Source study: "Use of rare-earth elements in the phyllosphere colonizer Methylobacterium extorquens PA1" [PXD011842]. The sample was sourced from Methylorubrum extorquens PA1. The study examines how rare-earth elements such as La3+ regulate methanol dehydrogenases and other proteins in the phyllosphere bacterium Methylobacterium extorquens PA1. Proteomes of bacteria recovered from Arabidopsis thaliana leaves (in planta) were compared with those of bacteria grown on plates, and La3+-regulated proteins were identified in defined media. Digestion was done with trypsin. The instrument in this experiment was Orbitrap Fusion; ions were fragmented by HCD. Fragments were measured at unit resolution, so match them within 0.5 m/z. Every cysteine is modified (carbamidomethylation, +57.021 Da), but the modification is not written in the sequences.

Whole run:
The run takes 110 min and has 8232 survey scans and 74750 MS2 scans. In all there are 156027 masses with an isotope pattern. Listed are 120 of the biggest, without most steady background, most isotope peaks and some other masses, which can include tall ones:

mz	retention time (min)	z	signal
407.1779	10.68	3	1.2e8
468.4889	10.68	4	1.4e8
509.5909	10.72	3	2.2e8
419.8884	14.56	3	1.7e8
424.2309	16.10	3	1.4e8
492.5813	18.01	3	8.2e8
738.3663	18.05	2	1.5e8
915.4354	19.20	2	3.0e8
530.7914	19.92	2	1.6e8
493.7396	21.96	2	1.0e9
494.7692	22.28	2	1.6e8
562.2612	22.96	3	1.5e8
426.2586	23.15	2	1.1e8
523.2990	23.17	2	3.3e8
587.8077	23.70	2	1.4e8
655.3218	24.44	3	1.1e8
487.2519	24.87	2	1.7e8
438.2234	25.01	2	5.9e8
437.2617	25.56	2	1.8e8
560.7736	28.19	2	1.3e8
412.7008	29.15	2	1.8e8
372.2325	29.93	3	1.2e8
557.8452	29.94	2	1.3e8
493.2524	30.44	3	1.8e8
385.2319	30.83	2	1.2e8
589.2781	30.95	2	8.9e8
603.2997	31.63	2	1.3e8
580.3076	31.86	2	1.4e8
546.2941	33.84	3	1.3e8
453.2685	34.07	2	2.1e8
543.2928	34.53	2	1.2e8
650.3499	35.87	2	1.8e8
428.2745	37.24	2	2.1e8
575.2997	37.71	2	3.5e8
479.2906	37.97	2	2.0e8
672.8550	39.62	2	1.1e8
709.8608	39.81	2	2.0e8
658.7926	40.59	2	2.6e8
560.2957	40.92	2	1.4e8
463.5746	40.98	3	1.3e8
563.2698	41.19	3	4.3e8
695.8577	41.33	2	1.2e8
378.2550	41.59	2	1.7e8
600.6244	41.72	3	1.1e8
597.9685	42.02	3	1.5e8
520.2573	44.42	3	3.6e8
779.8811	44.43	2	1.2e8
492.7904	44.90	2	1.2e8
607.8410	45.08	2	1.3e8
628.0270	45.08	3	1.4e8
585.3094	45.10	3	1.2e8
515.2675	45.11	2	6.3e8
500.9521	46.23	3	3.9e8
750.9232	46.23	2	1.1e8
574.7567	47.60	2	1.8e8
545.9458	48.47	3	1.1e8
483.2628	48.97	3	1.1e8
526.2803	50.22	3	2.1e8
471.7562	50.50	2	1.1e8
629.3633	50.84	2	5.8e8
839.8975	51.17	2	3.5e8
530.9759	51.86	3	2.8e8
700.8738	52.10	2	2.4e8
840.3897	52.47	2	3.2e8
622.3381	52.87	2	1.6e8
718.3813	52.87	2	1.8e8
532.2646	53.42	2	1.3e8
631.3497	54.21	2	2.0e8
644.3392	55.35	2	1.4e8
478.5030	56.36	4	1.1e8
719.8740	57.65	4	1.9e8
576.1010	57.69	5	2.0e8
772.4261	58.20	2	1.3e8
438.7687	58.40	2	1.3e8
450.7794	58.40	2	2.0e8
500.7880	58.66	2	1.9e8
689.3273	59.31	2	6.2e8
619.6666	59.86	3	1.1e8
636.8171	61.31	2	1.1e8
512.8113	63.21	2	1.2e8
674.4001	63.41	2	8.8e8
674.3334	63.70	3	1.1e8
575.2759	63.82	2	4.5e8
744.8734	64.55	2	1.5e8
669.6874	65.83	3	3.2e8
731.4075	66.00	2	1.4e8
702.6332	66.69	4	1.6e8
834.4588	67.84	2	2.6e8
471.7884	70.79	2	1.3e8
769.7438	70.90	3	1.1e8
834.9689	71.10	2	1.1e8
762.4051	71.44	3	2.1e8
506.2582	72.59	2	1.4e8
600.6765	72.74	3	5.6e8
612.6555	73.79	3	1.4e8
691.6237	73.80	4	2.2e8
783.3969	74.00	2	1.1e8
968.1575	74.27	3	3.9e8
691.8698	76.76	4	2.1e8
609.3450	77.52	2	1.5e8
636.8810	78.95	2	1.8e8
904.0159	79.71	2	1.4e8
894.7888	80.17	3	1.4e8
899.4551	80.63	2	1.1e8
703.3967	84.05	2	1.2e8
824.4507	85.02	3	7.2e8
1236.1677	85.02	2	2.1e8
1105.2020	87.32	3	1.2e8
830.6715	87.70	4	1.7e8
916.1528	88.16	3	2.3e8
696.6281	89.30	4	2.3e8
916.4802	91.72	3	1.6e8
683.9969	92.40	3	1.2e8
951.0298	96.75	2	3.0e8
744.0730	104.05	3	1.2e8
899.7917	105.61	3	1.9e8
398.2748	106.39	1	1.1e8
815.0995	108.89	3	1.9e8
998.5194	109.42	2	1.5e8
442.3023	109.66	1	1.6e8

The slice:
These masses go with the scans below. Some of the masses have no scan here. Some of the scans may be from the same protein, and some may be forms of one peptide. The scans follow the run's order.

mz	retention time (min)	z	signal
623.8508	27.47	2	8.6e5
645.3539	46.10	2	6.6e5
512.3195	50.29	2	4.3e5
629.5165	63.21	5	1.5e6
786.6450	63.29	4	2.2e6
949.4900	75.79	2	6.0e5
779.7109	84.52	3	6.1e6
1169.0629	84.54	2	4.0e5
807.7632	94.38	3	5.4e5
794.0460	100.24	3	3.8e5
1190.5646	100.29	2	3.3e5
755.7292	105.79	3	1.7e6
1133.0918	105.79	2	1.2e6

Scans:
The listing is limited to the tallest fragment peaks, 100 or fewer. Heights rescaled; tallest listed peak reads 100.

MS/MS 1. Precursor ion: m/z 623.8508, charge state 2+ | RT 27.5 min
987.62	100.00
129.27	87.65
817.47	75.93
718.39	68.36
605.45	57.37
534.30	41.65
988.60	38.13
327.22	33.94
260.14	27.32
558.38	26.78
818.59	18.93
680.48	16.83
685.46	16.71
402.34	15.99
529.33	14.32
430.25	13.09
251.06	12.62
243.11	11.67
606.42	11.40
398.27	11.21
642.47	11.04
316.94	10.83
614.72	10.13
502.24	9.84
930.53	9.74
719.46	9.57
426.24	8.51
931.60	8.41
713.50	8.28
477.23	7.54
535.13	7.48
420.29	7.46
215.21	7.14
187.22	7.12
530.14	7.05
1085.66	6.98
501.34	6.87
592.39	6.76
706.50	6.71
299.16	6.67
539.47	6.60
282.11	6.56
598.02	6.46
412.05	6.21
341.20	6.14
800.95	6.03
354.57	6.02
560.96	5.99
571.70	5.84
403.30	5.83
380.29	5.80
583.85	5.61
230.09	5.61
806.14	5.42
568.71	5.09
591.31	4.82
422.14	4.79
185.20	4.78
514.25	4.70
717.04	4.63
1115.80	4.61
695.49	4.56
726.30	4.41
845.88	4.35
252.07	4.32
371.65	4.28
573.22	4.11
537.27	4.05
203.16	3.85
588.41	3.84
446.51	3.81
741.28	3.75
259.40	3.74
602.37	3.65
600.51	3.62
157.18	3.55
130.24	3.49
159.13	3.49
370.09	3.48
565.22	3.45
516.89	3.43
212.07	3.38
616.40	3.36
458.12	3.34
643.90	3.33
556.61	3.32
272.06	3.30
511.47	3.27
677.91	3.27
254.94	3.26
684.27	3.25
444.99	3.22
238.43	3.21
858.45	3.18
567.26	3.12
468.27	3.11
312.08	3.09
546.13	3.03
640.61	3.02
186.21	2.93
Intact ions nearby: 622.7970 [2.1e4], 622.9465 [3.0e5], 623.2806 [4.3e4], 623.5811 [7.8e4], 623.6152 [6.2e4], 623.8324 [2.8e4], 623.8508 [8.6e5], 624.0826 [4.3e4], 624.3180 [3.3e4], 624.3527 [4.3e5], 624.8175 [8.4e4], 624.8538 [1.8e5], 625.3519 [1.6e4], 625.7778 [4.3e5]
Annotated peaks: y11 = 987.62 | y9 = 817.47 | y8 = 718.39 | y7 = 605.45 | y6 = 534.30 | y11 isotope = 988.60 | b2 = 260.14 | y12^2+ = 558.38 | y9 isotope = 818.59 | a7 = 685.46 | a4 = 402.34 | b5 = 529.33 | b4 = 430.25 | b2-17 = 243.11 | y7 isotope = 606.42 | b6 = 642.47 | prec-18^2+ = 614.72 | y10 = 930.53 | y8 isotope = 719.46 | b7 = 713.50 | y5 = 477.23 | y6 isotope = 535.13 | y4 = 420.29 | a5 = 501.34 | b3-18 = 299.16 | b7-18 = 695.49
Likeliest peptide: MKGIVLAGGSGTR
Chance of being right: 99%
From: Glucose-1-phosphate thymidylyltransferase (rfbA, A0AAX3WPQ6, Methylorubrum extorquens)

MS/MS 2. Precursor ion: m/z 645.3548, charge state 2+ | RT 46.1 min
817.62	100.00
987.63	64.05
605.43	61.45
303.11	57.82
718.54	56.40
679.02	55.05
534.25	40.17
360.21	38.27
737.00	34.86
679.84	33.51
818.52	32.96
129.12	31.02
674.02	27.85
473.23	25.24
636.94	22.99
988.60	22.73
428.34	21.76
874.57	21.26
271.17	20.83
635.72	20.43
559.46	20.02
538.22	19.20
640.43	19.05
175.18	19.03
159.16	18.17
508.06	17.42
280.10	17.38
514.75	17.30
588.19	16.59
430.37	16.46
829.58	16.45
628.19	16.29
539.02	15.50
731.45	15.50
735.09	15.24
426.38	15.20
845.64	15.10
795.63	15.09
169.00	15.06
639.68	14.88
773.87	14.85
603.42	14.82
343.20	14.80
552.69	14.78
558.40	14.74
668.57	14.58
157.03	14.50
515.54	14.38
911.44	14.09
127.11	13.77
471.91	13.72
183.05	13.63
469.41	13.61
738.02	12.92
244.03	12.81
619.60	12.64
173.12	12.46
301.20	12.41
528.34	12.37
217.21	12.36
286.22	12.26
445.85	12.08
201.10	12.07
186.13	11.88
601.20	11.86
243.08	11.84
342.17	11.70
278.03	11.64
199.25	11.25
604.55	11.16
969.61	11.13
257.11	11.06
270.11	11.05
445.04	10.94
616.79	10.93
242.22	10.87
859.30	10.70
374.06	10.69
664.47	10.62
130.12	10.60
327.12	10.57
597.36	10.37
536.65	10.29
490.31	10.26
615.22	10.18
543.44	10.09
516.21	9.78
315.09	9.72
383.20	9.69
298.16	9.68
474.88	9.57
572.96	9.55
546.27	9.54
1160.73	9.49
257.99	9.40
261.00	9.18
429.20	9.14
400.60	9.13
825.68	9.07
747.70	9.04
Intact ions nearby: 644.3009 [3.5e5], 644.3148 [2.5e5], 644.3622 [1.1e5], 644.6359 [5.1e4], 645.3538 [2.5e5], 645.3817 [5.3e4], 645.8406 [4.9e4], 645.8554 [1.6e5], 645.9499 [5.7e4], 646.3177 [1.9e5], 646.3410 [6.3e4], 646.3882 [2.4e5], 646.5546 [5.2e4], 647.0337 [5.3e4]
Against scan 1, this peptide measures about 43.01 Da heavier. Recurring here: scan 1's y6, y7, y8, y9 and y11. Moved by the same mass: scan 1's b2 to 303.11, b4 to 473.23.
Annotated peaks: y9 = 817.62 | y11 = 987.63 | y7 = 605.43 | b2 = 303.11 | y8 = 718.54 | y6 = 534.25 | b3 = 360.21 | y9 isotope = 818.52 | b4 = 473.23 | y11 isotope = 988.60 | y1 or b1 = 175.18 | b3-17 = 343.20 | b2-17 = 286.22 | b3-18 = 342.17
Likeliest peptide: [Carbamyl]-MKGIVLAGGSGTR
Chance of being right: 55%
Other contenders: MK[Carbamyl]GIVLAGGSGTR (confidence 30%)
From: Glucose-1-phosphate thymidylyltransferase (rfbA, A0AAX3WPQ6, Methylorubrum extorquens)

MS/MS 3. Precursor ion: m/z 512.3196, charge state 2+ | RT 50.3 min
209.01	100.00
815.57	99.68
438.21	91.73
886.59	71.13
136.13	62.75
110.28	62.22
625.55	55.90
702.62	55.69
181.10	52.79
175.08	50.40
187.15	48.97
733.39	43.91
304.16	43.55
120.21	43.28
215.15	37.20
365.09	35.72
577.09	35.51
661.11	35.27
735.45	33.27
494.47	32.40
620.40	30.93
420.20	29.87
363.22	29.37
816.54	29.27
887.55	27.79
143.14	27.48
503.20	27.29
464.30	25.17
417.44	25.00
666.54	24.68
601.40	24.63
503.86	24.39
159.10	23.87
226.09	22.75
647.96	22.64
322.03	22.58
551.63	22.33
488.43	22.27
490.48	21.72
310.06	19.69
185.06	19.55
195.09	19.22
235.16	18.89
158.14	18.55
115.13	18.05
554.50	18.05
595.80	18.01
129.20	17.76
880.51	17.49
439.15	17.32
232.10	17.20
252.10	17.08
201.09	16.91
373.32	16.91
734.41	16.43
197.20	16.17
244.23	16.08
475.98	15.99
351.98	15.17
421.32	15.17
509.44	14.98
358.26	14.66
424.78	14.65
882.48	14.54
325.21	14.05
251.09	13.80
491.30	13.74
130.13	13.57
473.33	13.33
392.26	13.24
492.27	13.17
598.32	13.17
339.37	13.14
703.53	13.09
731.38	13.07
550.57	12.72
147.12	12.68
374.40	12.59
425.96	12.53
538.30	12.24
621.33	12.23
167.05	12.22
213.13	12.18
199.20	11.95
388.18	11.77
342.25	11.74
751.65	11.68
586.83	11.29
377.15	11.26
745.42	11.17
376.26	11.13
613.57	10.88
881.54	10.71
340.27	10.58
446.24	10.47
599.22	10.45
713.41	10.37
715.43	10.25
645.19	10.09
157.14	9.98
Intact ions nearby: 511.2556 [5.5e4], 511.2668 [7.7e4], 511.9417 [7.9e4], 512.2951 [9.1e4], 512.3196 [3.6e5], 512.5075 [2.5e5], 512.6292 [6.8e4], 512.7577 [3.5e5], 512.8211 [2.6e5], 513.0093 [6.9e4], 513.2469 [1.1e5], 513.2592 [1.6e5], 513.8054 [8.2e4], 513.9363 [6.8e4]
Annotated peaks: b2 = 209.01 | y7 = 815.57 | y8 = 886.59 | y6 = 702.62 | a2 = 181.10 | y1 = 175.08 | b3-18 = 304.16 | y7 isotope = 816.54 | y8 isotope = 887.55 | y5 = 601.40 | b3 = 322.03 | y4 = 488.43 | y6 isotope = 703.53 | y1-18 = 157.14
Likeliest peptide: HALTLLSLR
Chance of being right: 99%
From: DNA-directed DNA polymerase (KEC54_09115, A0AAX3WM82, Methylorubrum extorquens)

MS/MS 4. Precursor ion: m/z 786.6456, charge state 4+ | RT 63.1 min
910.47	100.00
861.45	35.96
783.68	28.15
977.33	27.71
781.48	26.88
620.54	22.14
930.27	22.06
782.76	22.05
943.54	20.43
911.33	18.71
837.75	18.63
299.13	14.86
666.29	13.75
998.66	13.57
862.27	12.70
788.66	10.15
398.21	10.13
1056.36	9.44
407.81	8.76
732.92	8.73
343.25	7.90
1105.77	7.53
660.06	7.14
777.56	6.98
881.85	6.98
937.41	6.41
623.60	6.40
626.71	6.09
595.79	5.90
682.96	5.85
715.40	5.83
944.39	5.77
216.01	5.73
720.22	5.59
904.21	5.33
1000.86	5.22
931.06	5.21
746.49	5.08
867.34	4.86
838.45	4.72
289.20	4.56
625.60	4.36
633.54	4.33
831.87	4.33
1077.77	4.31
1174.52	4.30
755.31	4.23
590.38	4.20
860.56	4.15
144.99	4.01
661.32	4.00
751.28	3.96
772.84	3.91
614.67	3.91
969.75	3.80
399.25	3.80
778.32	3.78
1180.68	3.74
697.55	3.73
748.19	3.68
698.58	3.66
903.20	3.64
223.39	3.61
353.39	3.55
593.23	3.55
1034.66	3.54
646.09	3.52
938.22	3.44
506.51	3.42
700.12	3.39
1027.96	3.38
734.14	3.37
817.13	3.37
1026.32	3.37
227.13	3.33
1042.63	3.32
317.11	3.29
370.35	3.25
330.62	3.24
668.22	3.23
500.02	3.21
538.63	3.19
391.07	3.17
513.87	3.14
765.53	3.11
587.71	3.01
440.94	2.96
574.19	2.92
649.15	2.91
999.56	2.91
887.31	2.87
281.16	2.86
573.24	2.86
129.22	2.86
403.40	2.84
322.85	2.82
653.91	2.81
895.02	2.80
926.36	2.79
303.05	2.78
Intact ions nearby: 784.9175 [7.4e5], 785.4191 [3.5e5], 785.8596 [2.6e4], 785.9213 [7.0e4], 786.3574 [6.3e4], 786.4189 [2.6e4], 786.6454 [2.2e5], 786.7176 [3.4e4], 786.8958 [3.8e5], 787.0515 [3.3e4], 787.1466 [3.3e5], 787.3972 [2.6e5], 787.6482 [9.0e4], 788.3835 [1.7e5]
Annotated peaks: y24^3+ = 910.47 | y23^3+ = 861.45 | y14^2+ = 781.48 | y17^3+ = 620.54 | y17^2+ = 930.27 | y25^3+ = 943.54 | y22^3+ = 837.75 | b4-18 = 299.13 | y18^3+ = 666.29 | y18^2+ = 998.66 | b5-18 = 398.21 | y19^2+ = 1056.36 | y7^2+ = 407.81 | b3 = 216.01 | b2 = 144.99 | b5-18 isotope = 399.25 | b4 = 317.11
Likeliest peptide: SGATVFAYHVDHPEAYGVVTLDESGRPLR
Chance of being right: 99%
From: Glucose-1-phosphate thymidylyltransferase (rfbA, A0AAX3WPQ6, Methylorubrum extorquens)

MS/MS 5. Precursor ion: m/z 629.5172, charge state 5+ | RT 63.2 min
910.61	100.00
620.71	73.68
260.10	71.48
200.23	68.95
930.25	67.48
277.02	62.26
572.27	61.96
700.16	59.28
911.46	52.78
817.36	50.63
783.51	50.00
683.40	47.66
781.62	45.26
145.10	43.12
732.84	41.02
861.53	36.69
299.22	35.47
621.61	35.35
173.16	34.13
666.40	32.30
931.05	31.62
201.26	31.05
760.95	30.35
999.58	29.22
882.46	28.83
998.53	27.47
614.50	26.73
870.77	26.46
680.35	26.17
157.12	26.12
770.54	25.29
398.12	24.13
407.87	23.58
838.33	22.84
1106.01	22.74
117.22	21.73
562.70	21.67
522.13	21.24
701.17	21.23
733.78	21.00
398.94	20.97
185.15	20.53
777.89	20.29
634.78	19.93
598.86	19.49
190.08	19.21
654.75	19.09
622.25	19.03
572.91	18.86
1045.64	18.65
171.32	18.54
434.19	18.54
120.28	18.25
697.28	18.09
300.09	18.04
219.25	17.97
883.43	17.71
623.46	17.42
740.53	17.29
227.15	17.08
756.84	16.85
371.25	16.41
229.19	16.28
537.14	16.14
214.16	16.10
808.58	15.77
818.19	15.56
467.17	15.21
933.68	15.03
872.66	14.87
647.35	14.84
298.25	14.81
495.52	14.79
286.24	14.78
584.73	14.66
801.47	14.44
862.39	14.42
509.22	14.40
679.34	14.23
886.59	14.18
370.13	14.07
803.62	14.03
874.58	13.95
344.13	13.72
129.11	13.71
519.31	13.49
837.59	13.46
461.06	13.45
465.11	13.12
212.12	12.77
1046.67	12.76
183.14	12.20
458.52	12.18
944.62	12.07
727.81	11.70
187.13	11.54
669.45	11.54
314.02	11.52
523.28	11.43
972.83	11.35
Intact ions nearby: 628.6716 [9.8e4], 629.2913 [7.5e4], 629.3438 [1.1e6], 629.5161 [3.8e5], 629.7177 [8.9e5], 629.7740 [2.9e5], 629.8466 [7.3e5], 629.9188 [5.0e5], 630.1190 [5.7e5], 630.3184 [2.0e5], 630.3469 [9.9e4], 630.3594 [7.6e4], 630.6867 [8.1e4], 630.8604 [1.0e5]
The same neutral mass as scan 4, in a different charge state and at about the same time. Shared peaks include scan 4's b2, y14^2+, y17^2+, y17^3+, y18^2+, y18^3+ and y23^3+.
Annotated peaks: y17^3+ = 620.71 | y17^2+ = 930.25 | y10^2+ = 572.27 | y13^2+ = 700.16 | y15^2+ = 817.36 | y14^2+ = 781.62 | b2 = 145.10 | y23^3+ = 861.53 | y18^3+ = 666.40 | y18^2+ = 998.53 | y1-18 = 157.12 | F immonium = 120.28
Likeliest peptide: SGATVFAYHVDHPEAYGVVTLDESGRPLR
Chance of being right: 99%
From: Glucose-1-phosphate thymidylyltransferase (rfbA, A0AAX3WPQ6, Methylorubrum extorquens)

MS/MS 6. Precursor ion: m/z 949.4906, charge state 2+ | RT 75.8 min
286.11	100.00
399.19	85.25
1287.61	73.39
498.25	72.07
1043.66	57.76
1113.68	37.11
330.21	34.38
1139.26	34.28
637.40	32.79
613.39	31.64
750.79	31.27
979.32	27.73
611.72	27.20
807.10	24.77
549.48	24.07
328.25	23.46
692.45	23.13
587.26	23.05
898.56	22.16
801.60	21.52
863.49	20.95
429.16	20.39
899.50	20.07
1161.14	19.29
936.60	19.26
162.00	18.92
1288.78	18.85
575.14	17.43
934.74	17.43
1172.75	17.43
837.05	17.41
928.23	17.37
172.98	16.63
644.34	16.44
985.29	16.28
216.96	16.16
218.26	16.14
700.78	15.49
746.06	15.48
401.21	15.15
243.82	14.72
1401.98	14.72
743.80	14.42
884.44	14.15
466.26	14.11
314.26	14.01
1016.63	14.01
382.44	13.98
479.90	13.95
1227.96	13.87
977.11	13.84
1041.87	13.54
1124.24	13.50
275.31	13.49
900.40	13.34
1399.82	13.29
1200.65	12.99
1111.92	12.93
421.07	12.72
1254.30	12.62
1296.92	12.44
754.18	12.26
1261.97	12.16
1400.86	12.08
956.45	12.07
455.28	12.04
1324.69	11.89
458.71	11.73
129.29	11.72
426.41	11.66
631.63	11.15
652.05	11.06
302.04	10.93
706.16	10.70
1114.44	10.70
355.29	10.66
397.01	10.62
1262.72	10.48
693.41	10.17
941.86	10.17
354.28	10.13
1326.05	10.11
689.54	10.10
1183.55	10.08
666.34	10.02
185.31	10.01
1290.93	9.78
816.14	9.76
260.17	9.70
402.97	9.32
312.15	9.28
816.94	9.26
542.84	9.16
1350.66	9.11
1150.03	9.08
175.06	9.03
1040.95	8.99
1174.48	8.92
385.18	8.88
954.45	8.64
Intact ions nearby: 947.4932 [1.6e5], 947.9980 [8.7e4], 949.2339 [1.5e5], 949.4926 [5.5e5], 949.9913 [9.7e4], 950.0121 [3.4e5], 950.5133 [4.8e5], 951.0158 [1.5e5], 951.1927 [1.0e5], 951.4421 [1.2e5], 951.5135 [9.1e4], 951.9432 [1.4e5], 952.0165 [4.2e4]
Annotated peaks: b2 = 286.11 | b3 = 399.19 | y11 = 1287.61 | b4 = 498.25 | y9 = 1113.68 | y5 = 637.40 | y13^2+ = 750.79 | y14^2+ = 807.10 | y11 isotope = 1288.78 | b1 = 172.98 | y3 = 466.26 | y8 = 1016.63 | y10 = 1200.65 | y1 = 175.06
Likeliest peptide: [Carbamyl]-EILVISSPEHLGNYQR
Chance of being right: 90%
From: Glucose-1-phosphate thymidylyltransferase (rfbA, A0AAX3WPQ6, Methylorubrum extorquens)

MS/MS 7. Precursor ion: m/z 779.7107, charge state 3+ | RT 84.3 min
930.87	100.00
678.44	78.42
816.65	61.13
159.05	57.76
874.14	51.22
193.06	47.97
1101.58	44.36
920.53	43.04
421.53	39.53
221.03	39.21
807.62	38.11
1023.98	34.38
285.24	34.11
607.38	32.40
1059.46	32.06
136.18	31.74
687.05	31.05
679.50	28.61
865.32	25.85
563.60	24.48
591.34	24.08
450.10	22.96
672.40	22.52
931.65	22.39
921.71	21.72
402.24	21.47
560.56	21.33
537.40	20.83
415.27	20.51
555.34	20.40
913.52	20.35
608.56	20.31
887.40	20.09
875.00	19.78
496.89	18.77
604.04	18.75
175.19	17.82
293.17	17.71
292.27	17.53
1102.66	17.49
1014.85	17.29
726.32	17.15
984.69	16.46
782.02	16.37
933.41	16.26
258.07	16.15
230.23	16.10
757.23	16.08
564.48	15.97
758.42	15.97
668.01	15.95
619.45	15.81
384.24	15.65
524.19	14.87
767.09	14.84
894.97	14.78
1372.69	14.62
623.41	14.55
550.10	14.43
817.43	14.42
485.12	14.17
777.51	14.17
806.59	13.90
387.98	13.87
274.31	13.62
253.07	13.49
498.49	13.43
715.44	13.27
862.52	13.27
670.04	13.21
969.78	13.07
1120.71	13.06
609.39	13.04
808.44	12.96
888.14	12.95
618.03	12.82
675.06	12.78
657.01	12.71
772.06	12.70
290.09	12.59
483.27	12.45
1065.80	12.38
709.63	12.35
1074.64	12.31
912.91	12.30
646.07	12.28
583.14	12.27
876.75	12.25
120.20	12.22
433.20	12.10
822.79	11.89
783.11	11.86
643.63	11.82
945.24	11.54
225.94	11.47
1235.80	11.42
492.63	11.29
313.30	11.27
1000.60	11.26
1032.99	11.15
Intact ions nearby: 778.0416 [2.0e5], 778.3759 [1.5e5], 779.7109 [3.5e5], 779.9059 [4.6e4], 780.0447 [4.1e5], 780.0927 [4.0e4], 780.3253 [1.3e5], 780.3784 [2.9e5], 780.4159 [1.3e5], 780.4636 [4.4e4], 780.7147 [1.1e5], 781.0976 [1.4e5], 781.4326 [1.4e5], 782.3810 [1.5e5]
Annotated peaks: y17^2+ = 930.87 | y6 = 678.44 | y15^2+ = 816.65 | W immonium = 159.05 | y16^2+ = 874.14 | a2 = 193.06 | y8 = 920.53 | y3 = 421.53 | b2 = 221.03 | y7 or b7 = 807.62 | y18^2+ = 1023.98 | y5 = 607.38 | y19^2+ = 1059.46 | Y immonium = 136.18 | y12^2+ = 687.05 | y6 isotope = 679.50 | b5 = 591.34 | y8 isotope = 921.71 | y1 = 175.19 | b3 = 292.27 | y12 = 1372.69 | y2 = 274.31 | y10 = 1120.71 | b13^2+ = 709.63 | F immonium = 120.20 | y11 = 1235.80
Likeliest peptide: GYAWLDTGTHDSLLEAGEFVR
Chance of being right: 99%
From: Glucose-1-phosphate thymidylyltransferase (rfbA, A0AAX3WPQ6, Methylorubrum extorquens)

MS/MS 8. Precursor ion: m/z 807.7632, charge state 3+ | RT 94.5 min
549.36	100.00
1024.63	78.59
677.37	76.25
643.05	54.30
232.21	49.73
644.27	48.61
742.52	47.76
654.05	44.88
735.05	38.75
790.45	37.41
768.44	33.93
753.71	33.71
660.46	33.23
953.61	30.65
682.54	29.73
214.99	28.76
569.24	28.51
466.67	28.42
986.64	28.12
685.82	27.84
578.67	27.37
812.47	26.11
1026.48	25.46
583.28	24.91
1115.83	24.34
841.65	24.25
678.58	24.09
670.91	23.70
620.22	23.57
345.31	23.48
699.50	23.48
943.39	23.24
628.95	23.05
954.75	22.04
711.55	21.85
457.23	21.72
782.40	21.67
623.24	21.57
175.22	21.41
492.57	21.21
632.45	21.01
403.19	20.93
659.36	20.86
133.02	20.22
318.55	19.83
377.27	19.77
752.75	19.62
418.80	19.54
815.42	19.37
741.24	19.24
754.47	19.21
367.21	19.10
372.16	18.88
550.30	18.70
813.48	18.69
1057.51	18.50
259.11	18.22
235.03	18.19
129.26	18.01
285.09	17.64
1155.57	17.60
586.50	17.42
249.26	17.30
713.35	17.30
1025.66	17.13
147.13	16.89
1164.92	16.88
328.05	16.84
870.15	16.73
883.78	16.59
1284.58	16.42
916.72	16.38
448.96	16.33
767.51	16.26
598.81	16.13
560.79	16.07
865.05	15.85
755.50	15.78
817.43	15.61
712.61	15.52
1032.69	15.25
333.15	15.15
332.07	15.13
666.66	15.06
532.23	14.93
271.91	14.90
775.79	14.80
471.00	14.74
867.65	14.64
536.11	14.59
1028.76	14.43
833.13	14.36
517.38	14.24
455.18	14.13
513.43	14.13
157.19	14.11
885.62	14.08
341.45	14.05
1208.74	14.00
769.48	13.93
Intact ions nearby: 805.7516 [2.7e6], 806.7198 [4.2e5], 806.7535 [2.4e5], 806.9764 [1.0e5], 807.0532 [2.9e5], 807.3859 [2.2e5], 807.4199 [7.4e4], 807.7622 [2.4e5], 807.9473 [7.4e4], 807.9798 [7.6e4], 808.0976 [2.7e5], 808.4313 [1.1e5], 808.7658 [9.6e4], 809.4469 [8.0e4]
Annotated peaks: y5 = 549.36 | y9 = 1024.63 | y6 = 677.37 | b11^2+ = 643.05 | y2 = 232.21 | b13^2+ = 735.05 | y7 = 790.45 | b7 = 753.71 | y8 = 953.61 | b6 = 682.54 | b10^2+ = 578.67 | b9 = 1026.48 | b5 = 583.28 | y3 = 345.31 | b12^2+ = 699.50 | y8 isotope = 954.75 | y1 = 175.22 | b7^2+ = 377.27 | y5 isotope = 550.30 | a1 = 129.26 | b2 = 285.09 | b10 = 1155.57 | y9 isotope = 1025.66 | b11 = 1284.58 | b4 = 455.18 | y1-18 = 157.19
Likeliest peptide: RQGLQVACLEEIAYLQGFIGR
Chance of being right: 99%
From: Glucose-1-phosphate thymidylyltransferase (rfbA, A0AAX3WPQ6, Methylorubrum extorquens)

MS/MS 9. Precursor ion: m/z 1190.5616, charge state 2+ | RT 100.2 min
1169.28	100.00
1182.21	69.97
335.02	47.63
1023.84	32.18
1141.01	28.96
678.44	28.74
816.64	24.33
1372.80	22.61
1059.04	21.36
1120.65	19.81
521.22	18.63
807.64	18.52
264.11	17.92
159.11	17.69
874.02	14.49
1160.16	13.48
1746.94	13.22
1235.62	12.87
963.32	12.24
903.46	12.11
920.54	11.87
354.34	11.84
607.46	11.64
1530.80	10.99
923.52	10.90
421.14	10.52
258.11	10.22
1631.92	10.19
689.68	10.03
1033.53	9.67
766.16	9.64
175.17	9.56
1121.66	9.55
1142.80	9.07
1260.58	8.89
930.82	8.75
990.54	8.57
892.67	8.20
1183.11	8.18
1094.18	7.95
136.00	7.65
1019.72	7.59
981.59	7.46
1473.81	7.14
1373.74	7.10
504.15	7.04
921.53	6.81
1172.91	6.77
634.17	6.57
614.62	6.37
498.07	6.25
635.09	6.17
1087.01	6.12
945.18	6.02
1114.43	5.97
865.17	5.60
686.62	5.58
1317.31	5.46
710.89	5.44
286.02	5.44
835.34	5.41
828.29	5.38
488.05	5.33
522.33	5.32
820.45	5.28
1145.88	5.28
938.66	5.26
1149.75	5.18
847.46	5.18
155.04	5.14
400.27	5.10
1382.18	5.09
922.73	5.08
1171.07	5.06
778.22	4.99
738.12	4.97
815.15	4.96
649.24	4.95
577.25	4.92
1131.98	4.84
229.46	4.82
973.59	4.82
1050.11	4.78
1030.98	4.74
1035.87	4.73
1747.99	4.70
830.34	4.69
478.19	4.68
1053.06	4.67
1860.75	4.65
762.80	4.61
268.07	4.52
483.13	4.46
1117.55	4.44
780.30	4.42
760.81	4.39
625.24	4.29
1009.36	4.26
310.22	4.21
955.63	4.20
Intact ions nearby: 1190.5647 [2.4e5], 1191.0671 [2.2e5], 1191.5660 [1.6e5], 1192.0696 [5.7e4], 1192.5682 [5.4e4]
Against scan 7, the neutral mass is about 43.00 Da heavier. Recurring here: that scan's y10, y11, y12, y15^2+, y16^2+, y17^2+, y18^2+ and y19^2+. Moved by the same mass: scan 7's b2 to 264.11, b3 to 335.02.
Annotated peaks: b3 = 335.02 | y18^2+ = 1023.84 | y20^2+ = 1141.01 | y6 = 678.44 | y15^2+ = 816.64 | y12 = 1372.80 | y19^2+ = 1059.04 | y10 = 1120.65 | b4 = 521.22 | y15-18^2+ or y7 = 807.64 | b2 = 264.11 | W immonium = 159.11 | y16^2+ = 874.02 | y16 = 1746.94 | y11 = 1235.62 | y8-17 = 903.46 | y8 = 920.54 | y5 = 607.46 | y14 = 1530.80 | y3 = 421.14 | y15 = 1631.92 | y9 = 1033.53 | y14^2+ = 766.16 | y1 = 175.17 | y10 isotope = 1121.66 | b11 = 1260.58 | y17^2+ = 930.82 | b9-18 = 990.54 | Y immonium = 136.00 | y13 = 1473.81 | y12 isotope = 1373.74 | y8 isotope = 921.53 | b4 isotope = 522.33 | y16 isotope = 1747.99 | a10 = 1117.55
Likeliest peptide: [Carbamyl]-GYAWLDTGTHDSLLEAGEFVR
Chance of being right: 90%
From: Glucose-1-phosphate thymidylyltransferase (rfbA, A0AAX3WPQ6, Methylorubrum extorquens)

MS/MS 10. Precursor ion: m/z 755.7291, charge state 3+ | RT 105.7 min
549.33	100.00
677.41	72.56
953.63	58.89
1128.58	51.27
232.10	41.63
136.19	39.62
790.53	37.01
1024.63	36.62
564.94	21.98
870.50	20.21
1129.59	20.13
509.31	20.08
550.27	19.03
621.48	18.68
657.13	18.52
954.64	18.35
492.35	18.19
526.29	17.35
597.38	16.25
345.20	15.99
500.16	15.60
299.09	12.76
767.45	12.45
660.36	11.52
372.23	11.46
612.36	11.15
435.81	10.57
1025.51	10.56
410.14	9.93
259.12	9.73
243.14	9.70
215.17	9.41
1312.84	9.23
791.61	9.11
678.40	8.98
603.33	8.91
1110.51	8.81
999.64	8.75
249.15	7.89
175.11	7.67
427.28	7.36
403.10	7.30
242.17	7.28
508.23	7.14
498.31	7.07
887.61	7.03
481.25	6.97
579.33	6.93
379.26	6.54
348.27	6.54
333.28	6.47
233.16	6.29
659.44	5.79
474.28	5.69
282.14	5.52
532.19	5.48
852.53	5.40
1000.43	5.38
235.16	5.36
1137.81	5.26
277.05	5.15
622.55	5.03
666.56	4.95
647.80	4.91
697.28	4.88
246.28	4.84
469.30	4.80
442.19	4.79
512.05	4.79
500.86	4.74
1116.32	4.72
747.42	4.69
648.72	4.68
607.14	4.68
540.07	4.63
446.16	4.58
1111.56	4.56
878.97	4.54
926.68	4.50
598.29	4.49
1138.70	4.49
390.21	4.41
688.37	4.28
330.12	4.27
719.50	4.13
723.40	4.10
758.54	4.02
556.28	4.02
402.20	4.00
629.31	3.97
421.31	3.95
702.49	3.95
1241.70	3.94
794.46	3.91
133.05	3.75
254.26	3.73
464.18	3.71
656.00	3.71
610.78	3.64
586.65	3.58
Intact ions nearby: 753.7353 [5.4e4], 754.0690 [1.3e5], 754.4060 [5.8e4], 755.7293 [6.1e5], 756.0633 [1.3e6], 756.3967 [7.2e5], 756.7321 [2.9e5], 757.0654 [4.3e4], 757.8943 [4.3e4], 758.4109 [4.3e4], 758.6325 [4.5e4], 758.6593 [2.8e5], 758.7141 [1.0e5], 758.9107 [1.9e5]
Compared with scan 8, the neutral mass is about 156.10 Da lighter. Recurring here: scan 8's y1, y2, y3, y5, y6, y7, y8 and y9. Moved by the same mass: that scan's b5 to 427.28 (b4 here), b6 to 526.29 (b5 here), b7 to 597.38 (b6 here), b10 to 999.64 (b9 here), b11 to 1128.58 (b10 here).
Annotated peaks: y5 = 549.33 | y6 = 677.41 | y8 = 953.63 | b10 = 1128.58 | y2 = 232.10 | Y immonium = 136.19 | y7 = 790.53 | y9 = 1024.63 | b10^2+ = 564.94 | b8 or y15^2+ = 870.50 | b10 isotope = 1129.59 | b5-17 = 509.31 | y5 isotope = 550.27 | b11^2+ = 621.48 | b12^2+ = 657.13 | y8 isotope = 954.64 | y4 = 492.35 | b5 = 526.29 | b6 = 597.38 | y3 = 345.20 | b3 or b6^2+ = 299.09 | y6-17 = 660.36 | b11-18^2+ = 612.36 | b8^2+ = 435.81 | y9 isotope = 1025.51 | b4-17 = 410.14 | y2-17 = 215.17 | b12 = 1312.84 | y7 isotope = 791.61 | y6 isotope = 678.40 | b10-18 = 1110.51 | b9 = 999.64 | y1 = 175.11 | b4 = 427.28 | b16^2+ = 887.61 | b6-18 = 579.33 | y6-18 = 659.44 | y4-18 = 474.28 | b3-17 = 282.14 | b8-18 = 852.53 | y10 = 1137.81 | b6 isotope = 598.29 | y10 isotope = 1138.70 | b11 = 1241.70
Likeliest peptide: QGLQVACLEEIAYLQGFIGR
Chance of being right: 99%
From: Glucose-1-phosphate thymidylyltransferase (rfbA, A0AAX3WPQ6, Methylorubrum extorquens)

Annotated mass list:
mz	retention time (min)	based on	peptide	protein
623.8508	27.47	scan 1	MKGIVLAGGSGTR	rfbA
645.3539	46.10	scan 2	[Carbamyl]-MKGIVLAGGSGTR (site uncertain)	rfbA
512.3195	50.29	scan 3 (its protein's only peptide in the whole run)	HALTLLSLR	DNA-directed DNA polymerase (A0AAX3WM82) (rests on one peptide)
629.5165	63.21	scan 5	SGATVFAYHVDHPEAYGVVTLDESGRPLR	rfbA
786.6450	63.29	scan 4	SGATVFAYHVDHPEAYGVVTLDESGRPLR	rfbA
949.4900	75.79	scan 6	[Carbamyl]-EILVISSPEHLGNYQR	rfbA
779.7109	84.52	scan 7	GYAWLDTGTHDSLLEAGEFVR	rfbA
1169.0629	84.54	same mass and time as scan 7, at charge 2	GYAWLDTGTHDSLLEAGEFVR	rfbA
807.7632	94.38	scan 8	RQGLQVACLEEIAYLQGFIGR	rfbA
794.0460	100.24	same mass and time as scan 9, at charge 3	[Carbamyl]-GYAWLDTGTHDSLLEAGEFVR	rfbA
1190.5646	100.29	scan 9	[Carbamyl]-GYAWLDTGTHDSLLEAGEFVR	rfbA
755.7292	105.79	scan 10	QGLQVACLEEIAYLQGFIGR	rfbA
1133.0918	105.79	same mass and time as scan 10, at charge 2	QGLQVACLEEIAYLQGFIGR	rfbA

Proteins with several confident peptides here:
- Scans 1, 2, 4, 5, 6, 7, 8, 9 and 10: 6 peptides of Glucose-1-phosphate thymidylyltransferase (rfbA, A0AAX3WPQ6, Methylorubrum extorquens). These scans cover residues 1-13, 48-63, 128-156, 218-238 and 243-263 of its 296 residues.